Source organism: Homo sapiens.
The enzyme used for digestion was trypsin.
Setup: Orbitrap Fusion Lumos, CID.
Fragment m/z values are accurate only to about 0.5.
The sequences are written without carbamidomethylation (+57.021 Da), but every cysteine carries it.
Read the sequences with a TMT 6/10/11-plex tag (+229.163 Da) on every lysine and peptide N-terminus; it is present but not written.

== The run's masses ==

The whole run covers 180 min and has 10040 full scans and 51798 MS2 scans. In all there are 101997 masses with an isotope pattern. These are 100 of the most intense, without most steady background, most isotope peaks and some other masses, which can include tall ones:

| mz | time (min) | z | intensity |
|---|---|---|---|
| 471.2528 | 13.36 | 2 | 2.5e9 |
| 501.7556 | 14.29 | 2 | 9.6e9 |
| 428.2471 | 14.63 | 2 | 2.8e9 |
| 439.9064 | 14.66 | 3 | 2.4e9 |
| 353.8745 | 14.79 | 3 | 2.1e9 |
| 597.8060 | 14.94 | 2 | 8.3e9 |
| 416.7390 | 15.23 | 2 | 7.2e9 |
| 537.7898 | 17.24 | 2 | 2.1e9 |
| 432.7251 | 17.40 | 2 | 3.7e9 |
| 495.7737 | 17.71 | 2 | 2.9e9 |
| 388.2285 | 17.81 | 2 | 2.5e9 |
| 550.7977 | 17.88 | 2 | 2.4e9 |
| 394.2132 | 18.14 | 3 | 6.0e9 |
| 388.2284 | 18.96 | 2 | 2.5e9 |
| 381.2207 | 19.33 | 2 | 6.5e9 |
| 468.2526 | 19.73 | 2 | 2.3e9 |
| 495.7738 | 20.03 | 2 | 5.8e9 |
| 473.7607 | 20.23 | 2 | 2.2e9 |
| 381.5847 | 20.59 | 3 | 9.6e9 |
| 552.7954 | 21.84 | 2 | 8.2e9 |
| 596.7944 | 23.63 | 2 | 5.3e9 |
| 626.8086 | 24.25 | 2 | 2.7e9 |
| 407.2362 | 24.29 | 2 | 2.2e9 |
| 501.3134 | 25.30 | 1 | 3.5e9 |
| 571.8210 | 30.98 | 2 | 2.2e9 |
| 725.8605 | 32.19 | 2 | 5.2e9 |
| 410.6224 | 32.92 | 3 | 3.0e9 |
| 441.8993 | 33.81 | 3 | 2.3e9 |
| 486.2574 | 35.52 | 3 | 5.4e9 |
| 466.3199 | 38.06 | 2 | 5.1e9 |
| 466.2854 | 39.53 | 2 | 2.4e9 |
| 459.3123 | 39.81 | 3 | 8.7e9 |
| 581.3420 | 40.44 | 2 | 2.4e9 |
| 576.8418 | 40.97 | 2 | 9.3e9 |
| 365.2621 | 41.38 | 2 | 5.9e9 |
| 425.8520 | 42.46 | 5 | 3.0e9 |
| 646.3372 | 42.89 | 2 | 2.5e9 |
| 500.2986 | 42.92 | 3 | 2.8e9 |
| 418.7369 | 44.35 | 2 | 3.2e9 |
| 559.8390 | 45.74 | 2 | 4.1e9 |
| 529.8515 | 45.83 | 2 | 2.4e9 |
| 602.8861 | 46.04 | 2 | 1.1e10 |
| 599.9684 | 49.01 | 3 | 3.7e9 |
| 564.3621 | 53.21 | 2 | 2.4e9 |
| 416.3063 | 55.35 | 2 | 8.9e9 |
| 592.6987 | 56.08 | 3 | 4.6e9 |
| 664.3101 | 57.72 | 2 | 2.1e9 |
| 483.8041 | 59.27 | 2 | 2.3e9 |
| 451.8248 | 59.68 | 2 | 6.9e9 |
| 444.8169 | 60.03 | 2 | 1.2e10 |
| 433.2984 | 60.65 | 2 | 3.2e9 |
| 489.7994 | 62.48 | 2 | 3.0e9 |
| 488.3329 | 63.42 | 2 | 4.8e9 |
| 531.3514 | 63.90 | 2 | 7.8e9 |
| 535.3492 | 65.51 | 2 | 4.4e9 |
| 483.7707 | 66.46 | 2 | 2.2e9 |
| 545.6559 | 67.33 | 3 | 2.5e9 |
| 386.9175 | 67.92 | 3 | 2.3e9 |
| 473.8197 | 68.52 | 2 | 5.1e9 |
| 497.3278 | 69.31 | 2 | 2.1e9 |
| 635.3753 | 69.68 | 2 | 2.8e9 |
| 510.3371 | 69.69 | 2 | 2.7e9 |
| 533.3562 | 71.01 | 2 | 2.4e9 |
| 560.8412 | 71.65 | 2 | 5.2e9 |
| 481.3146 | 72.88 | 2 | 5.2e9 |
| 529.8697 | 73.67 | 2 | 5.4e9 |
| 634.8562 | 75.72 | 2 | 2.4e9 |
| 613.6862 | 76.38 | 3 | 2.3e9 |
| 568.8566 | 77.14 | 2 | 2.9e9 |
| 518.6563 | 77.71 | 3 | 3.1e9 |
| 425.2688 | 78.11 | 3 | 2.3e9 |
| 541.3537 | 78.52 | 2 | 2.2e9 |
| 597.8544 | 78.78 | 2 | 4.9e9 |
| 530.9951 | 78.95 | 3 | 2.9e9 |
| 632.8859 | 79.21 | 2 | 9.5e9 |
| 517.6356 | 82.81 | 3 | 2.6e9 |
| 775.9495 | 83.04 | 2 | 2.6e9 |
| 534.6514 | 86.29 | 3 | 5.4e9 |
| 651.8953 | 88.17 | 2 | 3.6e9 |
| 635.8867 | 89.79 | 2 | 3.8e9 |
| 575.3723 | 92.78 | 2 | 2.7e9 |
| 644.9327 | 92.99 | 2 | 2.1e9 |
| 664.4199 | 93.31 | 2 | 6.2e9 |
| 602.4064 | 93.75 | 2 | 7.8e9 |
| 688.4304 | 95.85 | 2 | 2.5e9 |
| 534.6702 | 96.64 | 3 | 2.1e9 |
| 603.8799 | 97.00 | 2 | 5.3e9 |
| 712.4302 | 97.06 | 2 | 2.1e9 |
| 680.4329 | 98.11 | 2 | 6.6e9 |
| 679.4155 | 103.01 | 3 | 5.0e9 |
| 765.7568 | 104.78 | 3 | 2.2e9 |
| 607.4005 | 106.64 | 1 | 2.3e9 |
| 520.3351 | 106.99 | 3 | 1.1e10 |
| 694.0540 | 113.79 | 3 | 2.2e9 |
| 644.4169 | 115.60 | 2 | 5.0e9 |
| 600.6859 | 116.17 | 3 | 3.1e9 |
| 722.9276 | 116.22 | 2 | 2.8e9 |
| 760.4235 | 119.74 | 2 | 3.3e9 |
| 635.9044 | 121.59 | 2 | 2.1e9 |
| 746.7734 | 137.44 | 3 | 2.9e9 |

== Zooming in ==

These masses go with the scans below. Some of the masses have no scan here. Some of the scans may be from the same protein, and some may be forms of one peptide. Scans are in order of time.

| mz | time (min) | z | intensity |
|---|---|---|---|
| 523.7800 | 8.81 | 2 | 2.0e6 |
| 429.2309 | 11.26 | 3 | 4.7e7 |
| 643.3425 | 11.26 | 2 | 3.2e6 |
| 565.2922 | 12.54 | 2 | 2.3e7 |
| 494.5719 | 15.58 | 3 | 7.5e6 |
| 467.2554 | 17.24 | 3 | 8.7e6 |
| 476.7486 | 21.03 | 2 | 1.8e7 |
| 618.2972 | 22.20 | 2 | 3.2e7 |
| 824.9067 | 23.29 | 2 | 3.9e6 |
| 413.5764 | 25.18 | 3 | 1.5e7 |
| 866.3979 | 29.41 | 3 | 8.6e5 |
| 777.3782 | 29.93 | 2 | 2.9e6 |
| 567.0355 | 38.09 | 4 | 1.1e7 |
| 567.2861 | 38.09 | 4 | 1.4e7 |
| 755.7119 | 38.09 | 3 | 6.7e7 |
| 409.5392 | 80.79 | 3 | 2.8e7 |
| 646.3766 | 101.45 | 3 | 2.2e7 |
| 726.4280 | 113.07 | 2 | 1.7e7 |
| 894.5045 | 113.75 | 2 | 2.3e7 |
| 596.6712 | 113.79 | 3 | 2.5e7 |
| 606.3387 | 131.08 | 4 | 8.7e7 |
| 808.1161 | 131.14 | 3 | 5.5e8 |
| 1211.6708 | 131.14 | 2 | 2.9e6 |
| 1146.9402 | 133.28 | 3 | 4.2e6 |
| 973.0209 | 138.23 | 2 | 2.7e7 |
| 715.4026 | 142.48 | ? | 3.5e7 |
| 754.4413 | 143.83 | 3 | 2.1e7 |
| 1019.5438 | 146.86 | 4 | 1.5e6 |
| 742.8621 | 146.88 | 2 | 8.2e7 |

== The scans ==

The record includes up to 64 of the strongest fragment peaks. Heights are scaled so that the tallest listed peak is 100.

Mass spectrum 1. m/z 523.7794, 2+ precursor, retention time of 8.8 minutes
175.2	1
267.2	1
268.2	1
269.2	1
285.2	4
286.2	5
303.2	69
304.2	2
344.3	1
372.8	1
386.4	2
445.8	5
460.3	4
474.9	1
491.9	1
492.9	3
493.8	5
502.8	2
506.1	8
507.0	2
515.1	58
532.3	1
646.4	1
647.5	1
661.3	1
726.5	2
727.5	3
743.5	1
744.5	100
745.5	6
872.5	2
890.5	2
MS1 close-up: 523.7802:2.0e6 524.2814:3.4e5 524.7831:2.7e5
Peak assignments:
| m/z | ion |
|---|---|
| 303.2 | y2 +QR |
| 386.4 | b1 +R |
| 744.5 | b5 |
| 872.5 | b6 +Q |
| 285.2 | y2-H2O |
| 286.2 | y2-NH3 |
| 727.5 | b5-NH3 |
| 515.1 | precursor-H2O++ |
| 745.5 | b5 isotope |
Interpretation: REGGDQR, probability 0.98
From: Glutaminase kidney isoform, mitochondrial (GLS, O94925)

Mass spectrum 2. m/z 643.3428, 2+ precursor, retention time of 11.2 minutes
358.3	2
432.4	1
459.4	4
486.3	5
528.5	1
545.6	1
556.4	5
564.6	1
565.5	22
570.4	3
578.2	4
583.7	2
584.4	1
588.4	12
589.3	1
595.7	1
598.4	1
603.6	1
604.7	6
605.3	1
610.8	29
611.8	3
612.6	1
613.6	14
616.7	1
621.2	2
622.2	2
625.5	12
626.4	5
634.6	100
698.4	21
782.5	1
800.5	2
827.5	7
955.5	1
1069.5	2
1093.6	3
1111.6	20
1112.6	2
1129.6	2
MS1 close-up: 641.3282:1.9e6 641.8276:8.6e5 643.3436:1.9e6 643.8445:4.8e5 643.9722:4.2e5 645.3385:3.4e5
Peak assignments:
| m/z | ion |
|---|---|
| 459.4 | y3 +QRR |
| 588.4 | y4 +E |
| 486.3 | b2 +QQ |
| 698.4 | b4 +PD |
| 827.5 | b5 +E |
| 955.5 | b6 +Q |
| 1111.6 | b7 +R |
| 556.4 | b7++ |
| 570.4 | y4-H2O |
| 565.5 | b3-H2O |
| 1093.6 | b7-H2O |
| 634.6 | precursor-H2O++ |
| 589.3 | y4 isotope |
| 1112.6 | b7 isotope |
Interpretation: QQPDEQRR, probability 0.99
From: Heterogeneous nuclear ribonucleoprotein L (HNRNPL, P14866)

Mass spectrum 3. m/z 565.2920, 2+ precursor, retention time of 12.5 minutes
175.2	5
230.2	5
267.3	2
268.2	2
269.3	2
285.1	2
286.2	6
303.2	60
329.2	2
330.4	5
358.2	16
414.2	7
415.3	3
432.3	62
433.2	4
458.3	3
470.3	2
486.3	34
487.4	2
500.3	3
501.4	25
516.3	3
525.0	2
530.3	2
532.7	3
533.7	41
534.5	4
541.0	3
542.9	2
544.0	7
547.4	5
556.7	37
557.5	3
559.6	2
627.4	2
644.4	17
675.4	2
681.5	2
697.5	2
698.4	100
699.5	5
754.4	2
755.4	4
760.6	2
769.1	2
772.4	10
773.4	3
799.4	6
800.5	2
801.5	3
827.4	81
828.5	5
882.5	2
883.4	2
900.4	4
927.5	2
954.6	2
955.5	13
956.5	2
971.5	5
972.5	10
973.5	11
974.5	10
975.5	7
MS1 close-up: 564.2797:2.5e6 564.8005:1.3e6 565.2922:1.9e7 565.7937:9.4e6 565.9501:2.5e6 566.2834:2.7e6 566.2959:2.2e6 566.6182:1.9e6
Relative to scan 2, the neutral mass is about 156.10 Da lighter. Recurring here: that scan's b2, b4, b5 and b6. Shifted by that mass: that scan's y3 to 303.2 (y2 here), y4 to 432.3 (y3 here).
Peak assignments:
| m/z | ion |
|---|---|
| 175.2 | y1 +R |
| 303.2 | y2 +Q |
| 432.3 | y3 +E |
| 547.4 | y4 +D |
| 644.4 | y5 +P |
| 772.4 | y6 +Q |
| 358.2 | b1 +Q |
| 486.3 | b2 +Q |
| 698.4 | b4 +PD |
| 827.4 | b5 +E |
| 955.5 | b6 +Q |
| 285.1 | y2-H2O |
| 286.2 | y2-NH3 |
| 414.2 | y3-H2O |
| 627.4 | y5-NH3 |
| 754.4 | y6-H2O |
| 755.4 | y6-NH3 |
| 330.4 | a1 |
| 458.3 | a2 |
| 799.4 | a5 |
| 556.7 | precursor-H2O++ |
| 433.2 | y3 isotope |
| 487.4 | b2 isotope |
| 699.5 | b4 isotope |
| 773.4 | y6 isotope |
| 828.5 | b5 isotope |
| 956.5 | b6 isotope |
Interpretation: QQPDEQR, probability 0.99
From: Heterogeneous nuclear ribonucleoprotein L (HNRNPL, P14866)

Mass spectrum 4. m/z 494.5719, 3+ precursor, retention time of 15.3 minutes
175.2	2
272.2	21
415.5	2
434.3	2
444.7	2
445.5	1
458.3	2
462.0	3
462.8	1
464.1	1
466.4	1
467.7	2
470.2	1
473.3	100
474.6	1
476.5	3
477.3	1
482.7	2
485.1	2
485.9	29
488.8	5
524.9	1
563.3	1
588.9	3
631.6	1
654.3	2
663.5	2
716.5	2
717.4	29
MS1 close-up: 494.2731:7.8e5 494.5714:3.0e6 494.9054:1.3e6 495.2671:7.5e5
Peak assignments:
| m/z | ion |
|---|---|
| 175.2 | y1 +R |
| 588.9 | b7++ |
| 488.8 | precursor-H2O+++ |
Interpretation: QREM(+15.99)EEQMR, probability 0.98
From: Splicing factor, proline- and glutamine-rich (SFPQ, P23246)

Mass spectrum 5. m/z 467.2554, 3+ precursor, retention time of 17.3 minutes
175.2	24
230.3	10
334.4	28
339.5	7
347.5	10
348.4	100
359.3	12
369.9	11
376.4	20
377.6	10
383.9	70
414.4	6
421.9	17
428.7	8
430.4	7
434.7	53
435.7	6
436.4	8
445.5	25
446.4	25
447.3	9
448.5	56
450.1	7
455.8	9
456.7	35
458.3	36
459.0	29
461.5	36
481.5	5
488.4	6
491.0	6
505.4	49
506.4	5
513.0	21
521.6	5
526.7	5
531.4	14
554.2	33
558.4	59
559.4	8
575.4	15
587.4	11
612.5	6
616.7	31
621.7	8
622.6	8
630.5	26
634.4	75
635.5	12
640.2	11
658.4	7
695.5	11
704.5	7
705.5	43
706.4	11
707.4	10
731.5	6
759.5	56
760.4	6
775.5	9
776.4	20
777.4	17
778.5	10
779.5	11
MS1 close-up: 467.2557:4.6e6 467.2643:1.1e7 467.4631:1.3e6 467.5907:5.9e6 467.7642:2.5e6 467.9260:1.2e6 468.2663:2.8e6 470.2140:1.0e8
Peak assignments:
| m/z | ion |
|---|---|
| 376.4 | y1 +K |
| 505.4 | y2 +E |
| 634.4 | y3 +E |
| 705.5 | y4 +A |
| 421.9 | y5++ +H |
| 521.6 | y7++ +AQ |
| 359.3 | b1 +E |
| 430.4 | b2 +A |
| 558.4 | b3 +Q |
| 695.5 | b4 +H |
| 348.4 | b4++ |
| 383.9 | b5++ +A |
| 448.5 | b6++ +E |
| 513.0 | b7++ +E |
| 488.4 | y2-NH3 |
| 461.5 | precursor-H2O+++ |
| 506.4 | y2 isotope |
| 559.4 | b3 isotope |
| 635.5 | y3 isotope |
| 706.4 | y4 isotope |
Interpretation: EAQHAEEK, probability 0.99
From: Protein bicaudal D homolog 2 (BICD2, Q8TD16)

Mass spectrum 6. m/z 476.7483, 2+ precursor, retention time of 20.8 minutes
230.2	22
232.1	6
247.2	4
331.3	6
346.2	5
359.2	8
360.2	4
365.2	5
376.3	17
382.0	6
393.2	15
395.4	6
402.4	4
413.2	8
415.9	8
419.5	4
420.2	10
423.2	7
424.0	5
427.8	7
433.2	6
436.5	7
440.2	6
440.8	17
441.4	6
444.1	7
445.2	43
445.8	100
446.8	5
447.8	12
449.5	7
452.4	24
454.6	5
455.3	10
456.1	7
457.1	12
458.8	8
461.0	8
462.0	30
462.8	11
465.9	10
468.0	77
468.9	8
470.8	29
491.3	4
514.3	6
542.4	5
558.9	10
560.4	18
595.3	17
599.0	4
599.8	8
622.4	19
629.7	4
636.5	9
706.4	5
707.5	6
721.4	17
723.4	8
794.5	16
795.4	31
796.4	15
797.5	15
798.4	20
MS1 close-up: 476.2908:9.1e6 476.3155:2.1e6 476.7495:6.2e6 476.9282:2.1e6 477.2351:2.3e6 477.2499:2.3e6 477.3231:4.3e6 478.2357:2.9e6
Peak assignments: nothing assigned
Interpretation: unknown

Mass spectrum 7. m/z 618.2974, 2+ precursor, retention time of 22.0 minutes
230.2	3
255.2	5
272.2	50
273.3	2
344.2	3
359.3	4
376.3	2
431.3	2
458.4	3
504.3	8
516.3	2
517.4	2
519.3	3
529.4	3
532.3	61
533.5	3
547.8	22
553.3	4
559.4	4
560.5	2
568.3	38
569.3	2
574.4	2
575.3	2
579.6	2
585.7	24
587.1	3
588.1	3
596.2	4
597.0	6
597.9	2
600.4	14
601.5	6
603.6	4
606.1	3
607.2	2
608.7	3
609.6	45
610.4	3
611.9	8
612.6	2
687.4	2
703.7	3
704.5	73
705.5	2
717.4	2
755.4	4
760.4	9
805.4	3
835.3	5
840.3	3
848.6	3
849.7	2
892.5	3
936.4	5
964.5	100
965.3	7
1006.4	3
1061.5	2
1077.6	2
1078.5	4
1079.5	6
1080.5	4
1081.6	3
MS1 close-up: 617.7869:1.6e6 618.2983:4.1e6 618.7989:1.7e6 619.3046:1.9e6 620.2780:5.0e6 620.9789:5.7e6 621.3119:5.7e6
Peak assignments:
| m/z | ion |
|---|---|
| 272.2 | y2 +PR |
| 532.3 | y4 +ME |
| 805.4 | y7 +GTD |
| 892.5 | y8 +S |
| 344.2 | b1 +N |
| 431.3 | b2 +S |
| 704.5 | b5 +GTD |
| 964.5 | b7 +ME |
| 1061.5 | b8 +P |
| 255.2 | y2-NH3 |
| 687.4 | b5-NH3 |
| 936.4 | a7 |
| 609.6 | precursor-H2O++ |
| 533.5 | y4 isotope |
| 705.5 | b5 isotope |
| 965.3 | b7 isotope |
Interpretation: NSGTDMEPR, probability 0.99
From: InaD-like protein (PATJ, Q8NI35)

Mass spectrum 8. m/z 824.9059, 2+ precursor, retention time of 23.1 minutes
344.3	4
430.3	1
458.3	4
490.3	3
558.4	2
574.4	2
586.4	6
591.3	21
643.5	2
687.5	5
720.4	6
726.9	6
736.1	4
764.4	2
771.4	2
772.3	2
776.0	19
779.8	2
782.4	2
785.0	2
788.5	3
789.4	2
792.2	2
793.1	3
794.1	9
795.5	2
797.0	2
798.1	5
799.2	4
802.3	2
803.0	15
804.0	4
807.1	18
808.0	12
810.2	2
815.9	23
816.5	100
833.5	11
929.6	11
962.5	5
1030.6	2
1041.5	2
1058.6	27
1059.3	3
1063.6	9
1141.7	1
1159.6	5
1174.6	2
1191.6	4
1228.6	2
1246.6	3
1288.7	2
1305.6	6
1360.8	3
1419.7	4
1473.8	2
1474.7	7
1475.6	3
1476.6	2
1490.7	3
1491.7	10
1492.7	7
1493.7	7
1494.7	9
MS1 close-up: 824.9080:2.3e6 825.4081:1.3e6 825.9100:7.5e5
Peak assignments:
| m/z | ion |
|---|---|
| 490.3 | y4 |
| 591.3 | y5 +T |
| 720.4 | y6 +E |
| 833.5 | y7 +L |
| 962.5 | y8 +E |
| 1063.6 | y9 +T |
| 1191.6 | y10 +Q |
| 1305.6 | y11 +N |
| 344.3 | b1 +N |
| 458.3 | b2 +N |
| 586.4 | b3 +Q |
| 687.5 | b4 +T |
| 929.6 | b6 +EL |
| 1058.6 | b7 +E |
| 1159.6 | b8 +T |
| 1246.6 | b9 +S |
| 1360.8 | b10 +N |
| 1474.7 | b11 +N |
| 1174.6 | y10-NH3 |
| 1041.5 | b7-NH3 |
| 1228.6 | b9-H2O |
| 788.5 | a5 |
| 1030.6 | a7 |
| 815.9 | precursor-H2O++ |
| 1475.6 | b11 isotope |
Interpretation: NNQTELETSNNR, probability 0.99
From: Zinc finger and BTB domain-containing protein 11 (ZBTB11, O95625)

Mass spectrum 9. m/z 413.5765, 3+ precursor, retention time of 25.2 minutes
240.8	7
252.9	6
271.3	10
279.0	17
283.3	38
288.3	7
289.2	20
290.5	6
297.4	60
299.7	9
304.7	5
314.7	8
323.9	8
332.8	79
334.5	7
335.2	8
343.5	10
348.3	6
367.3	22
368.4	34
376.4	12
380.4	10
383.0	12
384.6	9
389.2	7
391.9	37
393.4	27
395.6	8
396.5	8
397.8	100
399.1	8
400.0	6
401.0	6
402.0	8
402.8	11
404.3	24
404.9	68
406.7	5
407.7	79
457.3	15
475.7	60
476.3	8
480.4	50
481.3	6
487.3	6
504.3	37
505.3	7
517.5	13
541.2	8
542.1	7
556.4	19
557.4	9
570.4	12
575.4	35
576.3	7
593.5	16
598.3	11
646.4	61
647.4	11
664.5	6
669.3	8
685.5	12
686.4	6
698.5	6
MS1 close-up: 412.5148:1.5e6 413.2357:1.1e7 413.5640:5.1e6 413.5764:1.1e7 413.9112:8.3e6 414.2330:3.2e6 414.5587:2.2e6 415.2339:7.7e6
Peak assignments:
| m/z | ion |
|---|---|
| 289.2 | y2 +NR |
| 504.3 | y4 +SQ |
| 252.9 | y4++ |
| 575.4 | y5 +A |
| 646.4 | y6 +A |
| 380.4 | y7++ +L |
| 367.3 | b1 +H |
| 480.4 | b2 +L |
| 593.5 | b3 +L |
| 297.4 | b3++ |
| 664.5 | b4 +A |
| 332.8 | b4++ |
| 368.4 | b5++ +A |
| 475.7 | b7++ +SQ |
| 402.8 | b6-H2O++ |
| 323.9 | y6++ or b4-H2O++ |
| 407.7 | precursor-H2O+++ |
| 481.3 | b2 isotope |
| 505.3 | y4 isotope |
| 576.3 | y5 isotope |
| 647.4 | y6 isotope |
Interpretation: HLLAASQNR, probability 0.99
From: Mediator of RNA polymerase II transcription subunit 12 (MED12, Q93074)

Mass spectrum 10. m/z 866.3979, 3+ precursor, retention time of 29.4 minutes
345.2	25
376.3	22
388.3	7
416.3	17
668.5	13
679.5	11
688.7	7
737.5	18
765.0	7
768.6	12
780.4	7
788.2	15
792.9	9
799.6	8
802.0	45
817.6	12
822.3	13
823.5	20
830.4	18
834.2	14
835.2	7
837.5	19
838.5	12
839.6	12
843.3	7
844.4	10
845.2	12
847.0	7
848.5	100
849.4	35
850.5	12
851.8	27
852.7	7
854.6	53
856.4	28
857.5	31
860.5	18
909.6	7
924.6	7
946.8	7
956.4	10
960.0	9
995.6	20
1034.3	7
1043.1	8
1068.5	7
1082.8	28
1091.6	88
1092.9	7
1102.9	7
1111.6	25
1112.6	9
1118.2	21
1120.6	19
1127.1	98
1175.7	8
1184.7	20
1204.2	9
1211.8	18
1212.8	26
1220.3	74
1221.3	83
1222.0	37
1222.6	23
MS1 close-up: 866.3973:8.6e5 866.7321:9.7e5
Peak assignments:
| m/z | ion |
|---|---|
| 376.3 | y1 +K |
| 679.5 | y4 +SSE |
| 780.4 | y5 +T |
| 837.5 | y6 +G |
| 924.6 | y7 +S |
| 995.6 | y8 +A |
| 768.6 | y13++ |
| 956.4 | y17++ |
| 1043.1 | y19++ +SS |
| 1091.6 | y20++ +P |
| 1127.1 | y21++ +A |
| 345.2 | b1 +D |
| 416.3 | b2 +A |
| 802.0 | b14++ |
| 909.6 | b17++ +ASG |
| 960.0 | b18++ +T |
| 1111.6 | b21++ +SSE |
| 1118.2 | y21-H2O++ |
| 792.9 | b14-H2O++ |
| 388.3 | a2 |
| 838.5 | y6 isotope |
Interpretation: DAPSSSSSNSTSNEASGTSSEK with a sodium ion in place of a proton (+21.982 Da); the site is not settled, probability 0.90
From: Zinc finger and BTB domain-containing protein 11 (ZBTB11, O95625)

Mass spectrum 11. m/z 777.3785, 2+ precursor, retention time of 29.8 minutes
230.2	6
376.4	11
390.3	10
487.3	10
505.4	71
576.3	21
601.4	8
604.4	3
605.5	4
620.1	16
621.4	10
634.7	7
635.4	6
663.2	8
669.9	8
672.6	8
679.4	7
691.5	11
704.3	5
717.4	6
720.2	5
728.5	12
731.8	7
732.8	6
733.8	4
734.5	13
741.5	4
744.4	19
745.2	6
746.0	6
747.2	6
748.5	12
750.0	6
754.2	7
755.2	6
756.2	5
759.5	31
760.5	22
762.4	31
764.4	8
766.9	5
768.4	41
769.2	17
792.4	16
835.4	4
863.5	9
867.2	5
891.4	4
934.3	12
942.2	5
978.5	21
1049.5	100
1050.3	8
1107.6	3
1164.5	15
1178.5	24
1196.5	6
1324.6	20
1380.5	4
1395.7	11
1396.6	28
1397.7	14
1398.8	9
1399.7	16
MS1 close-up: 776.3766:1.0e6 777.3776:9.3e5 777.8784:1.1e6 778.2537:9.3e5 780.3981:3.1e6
Peak assignments:
| m/z | ion |
|---|---|
| 376.4 | y1 +K |
| 505.4 | y2 +E |
| 691.5 | y4 +AD |
| 762.4 | y5 +A |
| 891.4 | y6 +E |
| 978.5 | y7 +S |
| 1107.6 | y8 +E |
| 1164.5 | y9 +G |
| 390.3 | b1 +C |
| 576.3 | b3 +GE |
| 663.2 | b4 +S |
| 792.4 | b5 +E |
| 863.5 | b6 +A |
| 934.3 | b7 +A |
| 1049.5 | b8 +D |
| 1178.5 | b9 +E |
| 487.3 | y2-H2O |
| 744.4 | y5-H2O |
| 835.4 | a6 |
| 768.4 | precursor-H2O++ |
| 1050.3 | b8 isotope |
Interpretation: CGESEAADEK, probability 0.99
From: Mediator of RNA polymerase II transcription subunit 12 (MED12, Q93074)

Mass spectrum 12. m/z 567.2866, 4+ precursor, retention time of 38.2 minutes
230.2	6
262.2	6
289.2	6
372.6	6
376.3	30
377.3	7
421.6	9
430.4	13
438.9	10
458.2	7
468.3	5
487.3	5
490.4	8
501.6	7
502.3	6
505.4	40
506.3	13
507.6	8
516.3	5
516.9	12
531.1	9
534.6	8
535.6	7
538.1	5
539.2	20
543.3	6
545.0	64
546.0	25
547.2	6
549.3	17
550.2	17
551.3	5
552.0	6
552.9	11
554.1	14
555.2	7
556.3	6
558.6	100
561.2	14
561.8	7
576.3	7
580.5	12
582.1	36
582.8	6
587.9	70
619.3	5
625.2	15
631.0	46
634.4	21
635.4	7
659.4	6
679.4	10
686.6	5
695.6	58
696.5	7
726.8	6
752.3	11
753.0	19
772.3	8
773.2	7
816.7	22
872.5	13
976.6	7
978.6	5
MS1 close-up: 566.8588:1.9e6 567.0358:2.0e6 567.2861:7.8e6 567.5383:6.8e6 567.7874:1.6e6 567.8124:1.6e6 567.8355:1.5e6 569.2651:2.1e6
Peak assignments:
| m/z | ion |
|---|---|
| 376.3 | y1 +K |
| 505.4 | y2 +E |
| 634.4 | y3 +E |
| 438.9 | y5++ +NQ |
| 554.1 | y7++ +TE |
| 580.5 | b8++ |
| 631.0 | b9++ +T |
| 695.6 | b10++ +E |
| 752.3 | b11++ +N |
| 816.7 | b12++ +Q |
| 487.3 | y2-H2O |
| 468.3 | b2-NH3 |
| 377.3 | y1 isotope |
| 506.3 | y2 isotope |
| 635.4 | y3 isotope |
Interpretation: RVVDESDETENQEEK as its M+1 isotope, probability 0.99
From: WD repeat and HMG-box DNA-binding protein 1 (WDHD1, O75717)

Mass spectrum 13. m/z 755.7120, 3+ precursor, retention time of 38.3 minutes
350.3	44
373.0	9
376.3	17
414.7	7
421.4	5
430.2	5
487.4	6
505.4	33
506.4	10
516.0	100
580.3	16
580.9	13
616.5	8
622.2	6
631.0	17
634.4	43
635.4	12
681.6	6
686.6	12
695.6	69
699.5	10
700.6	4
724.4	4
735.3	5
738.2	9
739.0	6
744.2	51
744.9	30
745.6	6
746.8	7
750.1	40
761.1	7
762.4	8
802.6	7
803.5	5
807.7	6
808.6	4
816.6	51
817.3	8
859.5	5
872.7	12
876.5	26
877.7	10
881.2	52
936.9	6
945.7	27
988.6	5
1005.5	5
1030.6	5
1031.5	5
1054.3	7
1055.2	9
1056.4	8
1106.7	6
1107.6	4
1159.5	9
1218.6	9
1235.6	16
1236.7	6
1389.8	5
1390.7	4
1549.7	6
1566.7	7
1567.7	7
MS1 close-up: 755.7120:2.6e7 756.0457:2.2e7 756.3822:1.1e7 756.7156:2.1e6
Peak assignments:
| m/z | ion |
|---|---|
| 376.3 | y1 +K |
| 505.4 | y2 +E |
| 634.4 | y3 +E |
| 762.4 | y4 +Q |
| 876.5 | y5 +N |
| 1005.5 | y6 +E |
| 1106.7 | y7 +T |
| 1235.6 | y8 +E |
| 1566.7 | y11 +ESD |
| 699.5 | b4 |
| 350.3 | b4++ |
| 414.7 | b5++ +E |
| 1030.6 | b7 +SD |
| 516.0 | b7++ |
| 1159.5 | b8 +E |
| 580.3 | b8++ |
| 631.0 | b9++ +T |
| 1389.8 | b10 +E |
| 695.6 | b10++ |
| 816.6 | b12++ +NQ |
| 881.2 | b13++ +E |
| 945.7 | b14++ +E |
| 487.4 | y2-H2O |
| 859.5 | y5-NH3 |
| 1218.6 | y8-NH3 |
| 1549.7 | y11-NH3 |
| 681.6 | b4-H2O |
| 686.6 | b10-H2O++ |
| 750.1 | precursor-H2O+++ |
| 506.4 | y2 isotope |
| 635.4 | y3 isotope |
| 700.6 | b4 isotope |
| 877.7 | y5 isotope |
| 1107.6 | y7 isotope |
| 1236.7 | y8 isotope |
| 1390.7 | b10 isotope |
| 1567.7 | y11 isotope |
Interpretation: RVVDESDETENQEEK, probability 0.99
From: WD repeat and HMG-box DNA-binding protein 1 (WDHD1, O75717)

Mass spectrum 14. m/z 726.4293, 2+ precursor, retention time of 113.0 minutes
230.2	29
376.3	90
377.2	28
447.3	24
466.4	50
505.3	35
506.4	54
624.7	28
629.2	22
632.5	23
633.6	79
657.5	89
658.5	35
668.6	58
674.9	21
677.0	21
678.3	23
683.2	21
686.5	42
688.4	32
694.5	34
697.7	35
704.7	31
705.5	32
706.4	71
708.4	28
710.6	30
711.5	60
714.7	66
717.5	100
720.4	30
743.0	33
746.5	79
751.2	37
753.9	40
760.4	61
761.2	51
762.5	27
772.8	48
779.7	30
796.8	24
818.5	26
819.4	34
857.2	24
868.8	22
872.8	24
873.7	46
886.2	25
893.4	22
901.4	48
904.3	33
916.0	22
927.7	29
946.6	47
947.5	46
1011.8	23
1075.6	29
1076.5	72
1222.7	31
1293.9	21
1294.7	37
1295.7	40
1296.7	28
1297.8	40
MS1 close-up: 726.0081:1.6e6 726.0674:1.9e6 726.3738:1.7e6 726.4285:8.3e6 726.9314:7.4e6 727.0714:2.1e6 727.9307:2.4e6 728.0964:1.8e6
Peak assignments:
| m/z | ion |
|---|---|
| 376.3 | y1 +K |
| 505.3 | y2 +E |
| 746.5 | y4 +LQ |
| 946.6 | y6 +SI |
| 1075.6 | y7 +E |
| 377.2 | b1 +F |
| 506.4 | b2 +E |
| 706.4 | b4 +SI |
| 819.4 | b5 +L |
| 1076.5 | b7 +QE |
| 688.4 | b4-H2O |
| 717.5 | precursor-H2O++ |
Interpretation: FESILQEK, probability 0.99
From: E3 ISG15--protein ligase HERC5 (HERC5, Q9UII4)

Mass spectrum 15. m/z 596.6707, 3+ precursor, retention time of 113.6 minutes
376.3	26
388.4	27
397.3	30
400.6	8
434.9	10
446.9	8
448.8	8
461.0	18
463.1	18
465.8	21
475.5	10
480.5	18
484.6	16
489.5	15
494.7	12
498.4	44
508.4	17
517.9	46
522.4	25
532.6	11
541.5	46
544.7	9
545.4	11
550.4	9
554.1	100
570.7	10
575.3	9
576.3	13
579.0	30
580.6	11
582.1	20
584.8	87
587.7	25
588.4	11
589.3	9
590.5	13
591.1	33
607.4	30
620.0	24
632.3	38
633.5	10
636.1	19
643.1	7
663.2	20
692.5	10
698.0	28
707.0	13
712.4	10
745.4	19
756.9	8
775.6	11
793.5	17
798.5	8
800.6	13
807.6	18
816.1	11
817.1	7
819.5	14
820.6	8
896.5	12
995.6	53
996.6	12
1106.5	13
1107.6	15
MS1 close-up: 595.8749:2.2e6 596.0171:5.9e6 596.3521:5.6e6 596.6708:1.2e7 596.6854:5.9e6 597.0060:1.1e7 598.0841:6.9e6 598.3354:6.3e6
Peak assignments:
| m/z | ion |
|---|---|
| 632.3 | y5 |
| 465.8 | b6++ |
| 636.1 | b9++ +LLN |
| 692.5 | b10++ +L |
| 807.6 | b12++ +TE |
| 522.4 | y9++ or b7++ |
| 579.0 | b8++ or y10-H2O++ |
| 745.4 | y6 or b4 |
Interpretation: RVEMANLLNLTER, probability 0.99
From: Homeobox protein Hox-A3 (HOXA3, O43365) (or a close relative)

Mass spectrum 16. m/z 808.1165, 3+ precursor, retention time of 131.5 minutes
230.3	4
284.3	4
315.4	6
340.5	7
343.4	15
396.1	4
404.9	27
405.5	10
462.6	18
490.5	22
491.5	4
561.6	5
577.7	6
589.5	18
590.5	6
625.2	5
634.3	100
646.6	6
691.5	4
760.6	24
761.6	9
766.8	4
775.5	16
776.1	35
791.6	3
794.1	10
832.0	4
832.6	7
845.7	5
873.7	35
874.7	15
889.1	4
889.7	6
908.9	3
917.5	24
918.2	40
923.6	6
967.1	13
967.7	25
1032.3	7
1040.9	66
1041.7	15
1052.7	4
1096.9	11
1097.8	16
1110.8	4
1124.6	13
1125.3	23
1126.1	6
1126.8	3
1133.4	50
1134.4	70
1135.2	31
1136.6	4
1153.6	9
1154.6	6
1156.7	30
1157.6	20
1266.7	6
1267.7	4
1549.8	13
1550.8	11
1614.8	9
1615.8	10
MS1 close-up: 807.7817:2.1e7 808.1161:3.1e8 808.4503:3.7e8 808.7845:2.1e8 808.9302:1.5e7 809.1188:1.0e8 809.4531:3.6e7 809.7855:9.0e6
Peak assignments:
| m/z | ion |
|---|---|
| 340.5 | y3++ +FKR |
| 404.9 | y4++ +E |
| 923.6 | y5 +D |
| 1052.7 | y6 +E |
| 1153.6 | y7 +T |
| 1266.7 | y8 +I |
| 634.3 | y8++ |
| 691.5 | y9++ +D |
| 775.5 | y11++ +PA |
| 832.0 | y12++ +L |
| 889.1 | y13++ +N |
| 917.5 | y14++ +G |
| 967.1 | y15++ +V |
| 1040.9 | y16++ +F |
| 343.4 | b1 +L |
| 490.5 | b2 +F |
| 589.5 | b3 +V |
| 646.6 | b4 +G |
| 760.6 | b5 +N |
| 873.7 | b6 +L |
| 1156.7 | b9 +PAD |
| 1124.6 | b16++ |
| 791.6 | y4-NH3 |
| 315.4 | a1 |
| 561.6 | a3 |
| 845.7 | a6 |
| 462.6 | y5++ or a2 |
| 491.5 | b2 isotope |
| 590.5 | b3 isotope |
| 761.6 | b5 isotope |
| 874.7 | b6 isotope |
| 1154.6 | y7 isotope |
| 1157.6 | b9 isotope |
| 1267.7 | y8 isotope |
Interpretation: LFVGNLPADITEDEFKR, probability 0.99
From: Splicing factor, proline- and glutamine-rich (SFPQ, P23246)

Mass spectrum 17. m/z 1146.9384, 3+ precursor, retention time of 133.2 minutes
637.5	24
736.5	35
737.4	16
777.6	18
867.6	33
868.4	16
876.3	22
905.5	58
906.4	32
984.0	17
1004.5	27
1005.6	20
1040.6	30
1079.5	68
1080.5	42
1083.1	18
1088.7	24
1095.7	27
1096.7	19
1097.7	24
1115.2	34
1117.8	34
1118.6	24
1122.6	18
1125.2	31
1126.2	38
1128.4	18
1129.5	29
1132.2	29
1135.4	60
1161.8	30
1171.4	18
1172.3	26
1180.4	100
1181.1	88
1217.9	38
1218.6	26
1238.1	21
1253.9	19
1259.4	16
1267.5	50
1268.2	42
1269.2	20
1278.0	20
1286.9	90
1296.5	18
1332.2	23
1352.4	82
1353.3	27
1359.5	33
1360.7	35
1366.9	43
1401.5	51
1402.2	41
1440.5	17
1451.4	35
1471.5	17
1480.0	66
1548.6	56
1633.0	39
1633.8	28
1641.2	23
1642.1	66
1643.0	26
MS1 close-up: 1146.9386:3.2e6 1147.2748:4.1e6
Peak assignments:
| m/z | ion |
|---|---|
| 777.6 | y8 |
| 905.5 | y10 +GA |
| 1004.5 | y11 +V |
| 1117.8 | y12 +L |
| 1359.5 | y14 +NQ |
| 1180.4 | y21++ |
| 1238.1 | y22++ +D |
| 1286.9 | y23++ +P |
| 1352.4 | y24++ +M |
| 1402.2 | y25++ +V |
| 1451.4 | y26++ +V |
| 1480.0 | y27++ +G |
| 1548.6 | y28++ +H |
| 637.5 | b4 |
| 736.5 | b5 +V |
| 867.6 | b6 +M |
| 1079.5 | b8 +PD |
| 984.0 | b14++ |
| 1040.6 | b15++ +L |
| 1097.7 | b16++ +N |
| 1161.8 | b17++ +Q |
| 1217.9 | b18++ +L |
| 1267.5 | b19++ +V |
| 1296.5 | b20++ +G |
| 1633.0 | b28++ |
| 1088.7 | b16-H2O++ |
| 1122.6 | a9 |
| 737.4 | b5 isotope |
| 868.4 | b6 isotope |
| 906.4 | y10 isotope |
| 1005.6 | y11 isotope |
| 1080.5 | b8 isotope |
| 1118.6 | y12 isotope |
| 1360.7 | y14 isotope |
Interpretation: NHGVVMPDAN(+0.98)KENTLNQLVGAAFGAAGQR, probability 0.45; or NHGVVMPDANKEN(+0.98)TLNQLVGAAFGAAGQR, probability 0.35
Localization is not certain.
From: Methylmalonate-semialdehyde/malonate-semialdehyde dehydrogenase [acylating], mitochondrial (ALDH6A1, Q02252), if the peptide is right

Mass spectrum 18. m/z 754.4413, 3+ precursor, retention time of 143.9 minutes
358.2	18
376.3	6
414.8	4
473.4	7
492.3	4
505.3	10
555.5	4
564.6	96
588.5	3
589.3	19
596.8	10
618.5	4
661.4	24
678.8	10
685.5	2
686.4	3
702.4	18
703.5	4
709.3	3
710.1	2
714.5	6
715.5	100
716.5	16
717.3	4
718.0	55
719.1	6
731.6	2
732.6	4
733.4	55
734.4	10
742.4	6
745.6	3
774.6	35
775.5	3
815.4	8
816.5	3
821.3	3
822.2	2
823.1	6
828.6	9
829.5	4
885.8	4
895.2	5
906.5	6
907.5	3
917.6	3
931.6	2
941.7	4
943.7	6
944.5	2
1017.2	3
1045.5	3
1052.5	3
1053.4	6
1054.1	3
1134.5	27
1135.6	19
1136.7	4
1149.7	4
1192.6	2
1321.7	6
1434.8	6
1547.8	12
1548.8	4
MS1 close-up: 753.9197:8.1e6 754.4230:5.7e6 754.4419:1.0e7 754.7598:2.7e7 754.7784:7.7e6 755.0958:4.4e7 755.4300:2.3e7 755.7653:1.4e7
Peak assignments:
| m/z | ion |
|---|---|
| 376.3 | y1 +K |
| 473.4 | y2 +P |
| 917.6 | y4 +SK |
| 564.6 | y6++ +PL |
| 678.8 | y8++ +LD |
| 492.3 | b2 +FD |
| 906.5 | b5 +WLD |
| 1134.5 | b7 +LD |
| 895.2 | b11++ |
| 358.2 | y1-H2O |
| 661.4 | b3-NH3 |
| 907.5 | b5 isotope |
| 1135.6 | b7 isotope |
Interpretation: FDWLDLDPLSKPK, probability 0.95
From: Phosphatidylinositol 4-phosphate 3-kinase C2 domain-containing subunit alpha (PIK3C2A, O00443)

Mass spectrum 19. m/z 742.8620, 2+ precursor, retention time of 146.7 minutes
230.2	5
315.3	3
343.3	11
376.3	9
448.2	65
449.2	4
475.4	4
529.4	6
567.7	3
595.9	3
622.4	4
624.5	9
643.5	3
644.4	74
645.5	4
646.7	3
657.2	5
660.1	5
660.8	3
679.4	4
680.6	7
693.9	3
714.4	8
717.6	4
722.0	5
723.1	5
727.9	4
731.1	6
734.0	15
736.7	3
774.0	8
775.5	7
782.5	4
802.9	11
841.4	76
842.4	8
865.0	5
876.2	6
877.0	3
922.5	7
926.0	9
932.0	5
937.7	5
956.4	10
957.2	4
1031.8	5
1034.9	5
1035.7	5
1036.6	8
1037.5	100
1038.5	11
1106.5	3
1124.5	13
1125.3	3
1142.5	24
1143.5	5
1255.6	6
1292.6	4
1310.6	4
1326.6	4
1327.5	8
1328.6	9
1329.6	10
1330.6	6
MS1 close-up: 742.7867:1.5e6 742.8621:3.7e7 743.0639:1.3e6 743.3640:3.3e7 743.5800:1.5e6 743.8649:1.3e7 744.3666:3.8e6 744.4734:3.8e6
Peak assignments:
| m/z | ion |
|---|---|
| 448.2 | y3 +SWR |
| 841.4 | y6 +MFD |
| 956.4 | y7 +D |
| 1142.5 | y8 +W |
| 343.3 | b1 +L |
| 529.4 | b2 +W |
| 644.4 | b3 +D |
| 775.5 | b4 +M |
| 922.5 | b5 +F |
| 1037.5 | b6 +D |
| 1310.6 | b8 +SW |
| 1106.5 | b7-H2O |
| 1292.6 | b8-H2O |
| 315.3 | a1 |
| 1124.5 | b7 or y8-H2O |
| 734.0 | precursor-H2O++ |
| 449.2 | y3 isotope |
| 645.5 | b3 isotope |
| 842.4 | y6 isotope |
| 957.2 | y7 isotope |
| 1038.5 | b6 isotope |
| 1143.5 | y8 isotope |
Interpretation: LWDMFDSWR, probability 0.99
From: Periodic tryptophan protein 2 homolog (PWP2, Q15269)

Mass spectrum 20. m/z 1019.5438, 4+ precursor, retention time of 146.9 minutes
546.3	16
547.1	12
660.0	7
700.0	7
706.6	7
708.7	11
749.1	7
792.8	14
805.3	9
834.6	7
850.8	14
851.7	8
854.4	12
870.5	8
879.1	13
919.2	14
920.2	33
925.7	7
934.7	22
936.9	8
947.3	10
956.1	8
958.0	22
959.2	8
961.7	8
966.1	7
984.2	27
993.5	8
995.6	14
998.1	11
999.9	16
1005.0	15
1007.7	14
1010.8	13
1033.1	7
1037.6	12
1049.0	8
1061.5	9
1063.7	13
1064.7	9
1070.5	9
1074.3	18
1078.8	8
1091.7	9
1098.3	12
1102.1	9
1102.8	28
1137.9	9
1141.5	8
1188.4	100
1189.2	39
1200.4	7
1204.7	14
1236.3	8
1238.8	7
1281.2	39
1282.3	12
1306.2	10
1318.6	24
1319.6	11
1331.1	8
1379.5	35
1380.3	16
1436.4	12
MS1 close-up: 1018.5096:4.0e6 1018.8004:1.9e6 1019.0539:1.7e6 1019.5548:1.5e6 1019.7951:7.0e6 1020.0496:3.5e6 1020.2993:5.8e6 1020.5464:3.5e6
Peak assignments:
| m/z | ion |
|---|---|
| 879.1 | y7 |
| 993.5 | y8 +N |
| 1188.4 | y18++ |
| 1281.2 | y19++ +W |
| 1331.1 | y20++ +V |
| 1379.5 | y21++ +P |
| 1436.4 | y22++ +N |
| 958.0 | y22+++ |
| 995.6 | y23+++ +L |
| 805.3 | b5 |
| 920.2 | b6 +D |
| 1204.7 | b9 +NGL |
| 1318.6 | b10 +N |
| 934.7 | b15++ |
| 961.7 | b21+++ |
| 1319.6 | b10 isotope |
Interpretation: TEFVVDNGLNPVWPAKPFHFQISNPEFAFLR, probability 0.99
From: 1-phosphatidylinositol 4,5-bisphosphate phosphodiesterase gamma-1 (PLCG1, P19174)

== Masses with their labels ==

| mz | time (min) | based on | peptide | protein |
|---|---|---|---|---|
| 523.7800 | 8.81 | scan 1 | REGGDQR | GLS |
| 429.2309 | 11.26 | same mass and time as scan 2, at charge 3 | QQPDEQRR | HNRNPL |
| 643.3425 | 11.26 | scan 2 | QQPDEQRR | HNRNPL |
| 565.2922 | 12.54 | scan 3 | QQPDEQR | HNRNPL |
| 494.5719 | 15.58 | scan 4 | QREM(+15.99)EEQMR | SFPQ |
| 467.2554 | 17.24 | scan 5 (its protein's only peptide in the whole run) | EAQHAEEK | BICD2 (rests on one peptide) |
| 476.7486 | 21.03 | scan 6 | unknown | - |
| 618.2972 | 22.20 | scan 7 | NSGTDMEPR | PATJ |
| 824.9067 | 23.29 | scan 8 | NNQTELETSNNR | ZBTB11 |
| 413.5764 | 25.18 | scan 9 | HLLAASQNR | MED12 |
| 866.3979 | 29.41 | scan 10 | DAPSSSSSNSTSNEASGTSSEK with a sodium ion in place of a proton (+21.982 Da) (unlocalised) | ZBTB11 |
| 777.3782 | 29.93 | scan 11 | CGESEAADEK | MED12 |
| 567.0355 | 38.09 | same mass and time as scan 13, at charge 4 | RVVDESDETENQEEK | WDHD1 |
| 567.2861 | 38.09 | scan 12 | RVVDESDETENQEEK as its M+1 isotope | WDHD1 |
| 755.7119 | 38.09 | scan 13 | RVVDESDETENQEEK | WDHD1 |
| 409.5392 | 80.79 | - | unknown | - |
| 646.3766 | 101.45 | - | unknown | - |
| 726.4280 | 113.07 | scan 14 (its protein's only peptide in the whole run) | FESILQEK | HERC5 (rests on one peptide) |
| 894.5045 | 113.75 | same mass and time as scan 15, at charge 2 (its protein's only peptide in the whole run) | RVEMANLLNLTER | HOXA3 (or a close relative) (rests on one peptide) |
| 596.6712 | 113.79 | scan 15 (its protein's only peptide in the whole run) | RVEMANLLNLTER | HOXA3 (or a close relative) (rests on one peptide) |
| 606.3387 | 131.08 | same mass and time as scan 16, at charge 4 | LFVGNLPADITEDEFKR | SFPQ |
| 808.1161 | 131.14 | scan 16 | LFVGNLPADITEDEFKR | SFPQ |
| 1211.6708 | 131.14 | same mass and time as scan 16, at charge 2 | LFVGNLPADITEDEFKR | SFPQ |
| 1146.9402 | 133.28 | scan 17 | NHGVVMPDAN(+0.98)KENTLNQLVGAAFGAAGQR (only a guess) | ALDH6A1, if the peptide is right |
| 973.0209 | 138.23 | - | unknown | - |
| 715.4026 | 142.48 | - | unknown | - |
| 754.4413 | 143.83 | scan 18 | FDWLDLDPLSKPK | PIK3C2A |
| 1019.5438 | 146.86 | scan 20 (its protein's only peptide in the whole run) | TEFVVDNGLNPVWPAKPFHFQISNPEFAFLR | PLCG1 (rests on one peptide) |
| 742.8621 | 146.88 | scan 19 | LWDMFDSWR | PWP2 |

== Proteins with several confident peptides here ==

- Scans 2 and 3: 2 peptides of Heterogeneous nuclear ribonucleoprotein L (HNRNPL, P14866). These scans cover residues 20-27 of its 589 residues.
- Scans 4 and 16: 2 peptides of Splicing factor, proline- and glutamine-rich (SFPQ, P23246). These scans cover residues 299-315 and 582-590 of its 707 residues.
- Scans 8 and 10: 2 peptides of Zinc finger and BTB domain-containing protein 11 (ZBTB11, O95625). These scans cover residues 418-429 and 623-644 of its 1053 residues.
- Scans 9 and 11: 2 peptides of Mediator of RNA polymerase II transcription subunit 12 (MED12, Q93074). These scans cover residues 541-550 and 1206-1214 of its 2177 residues.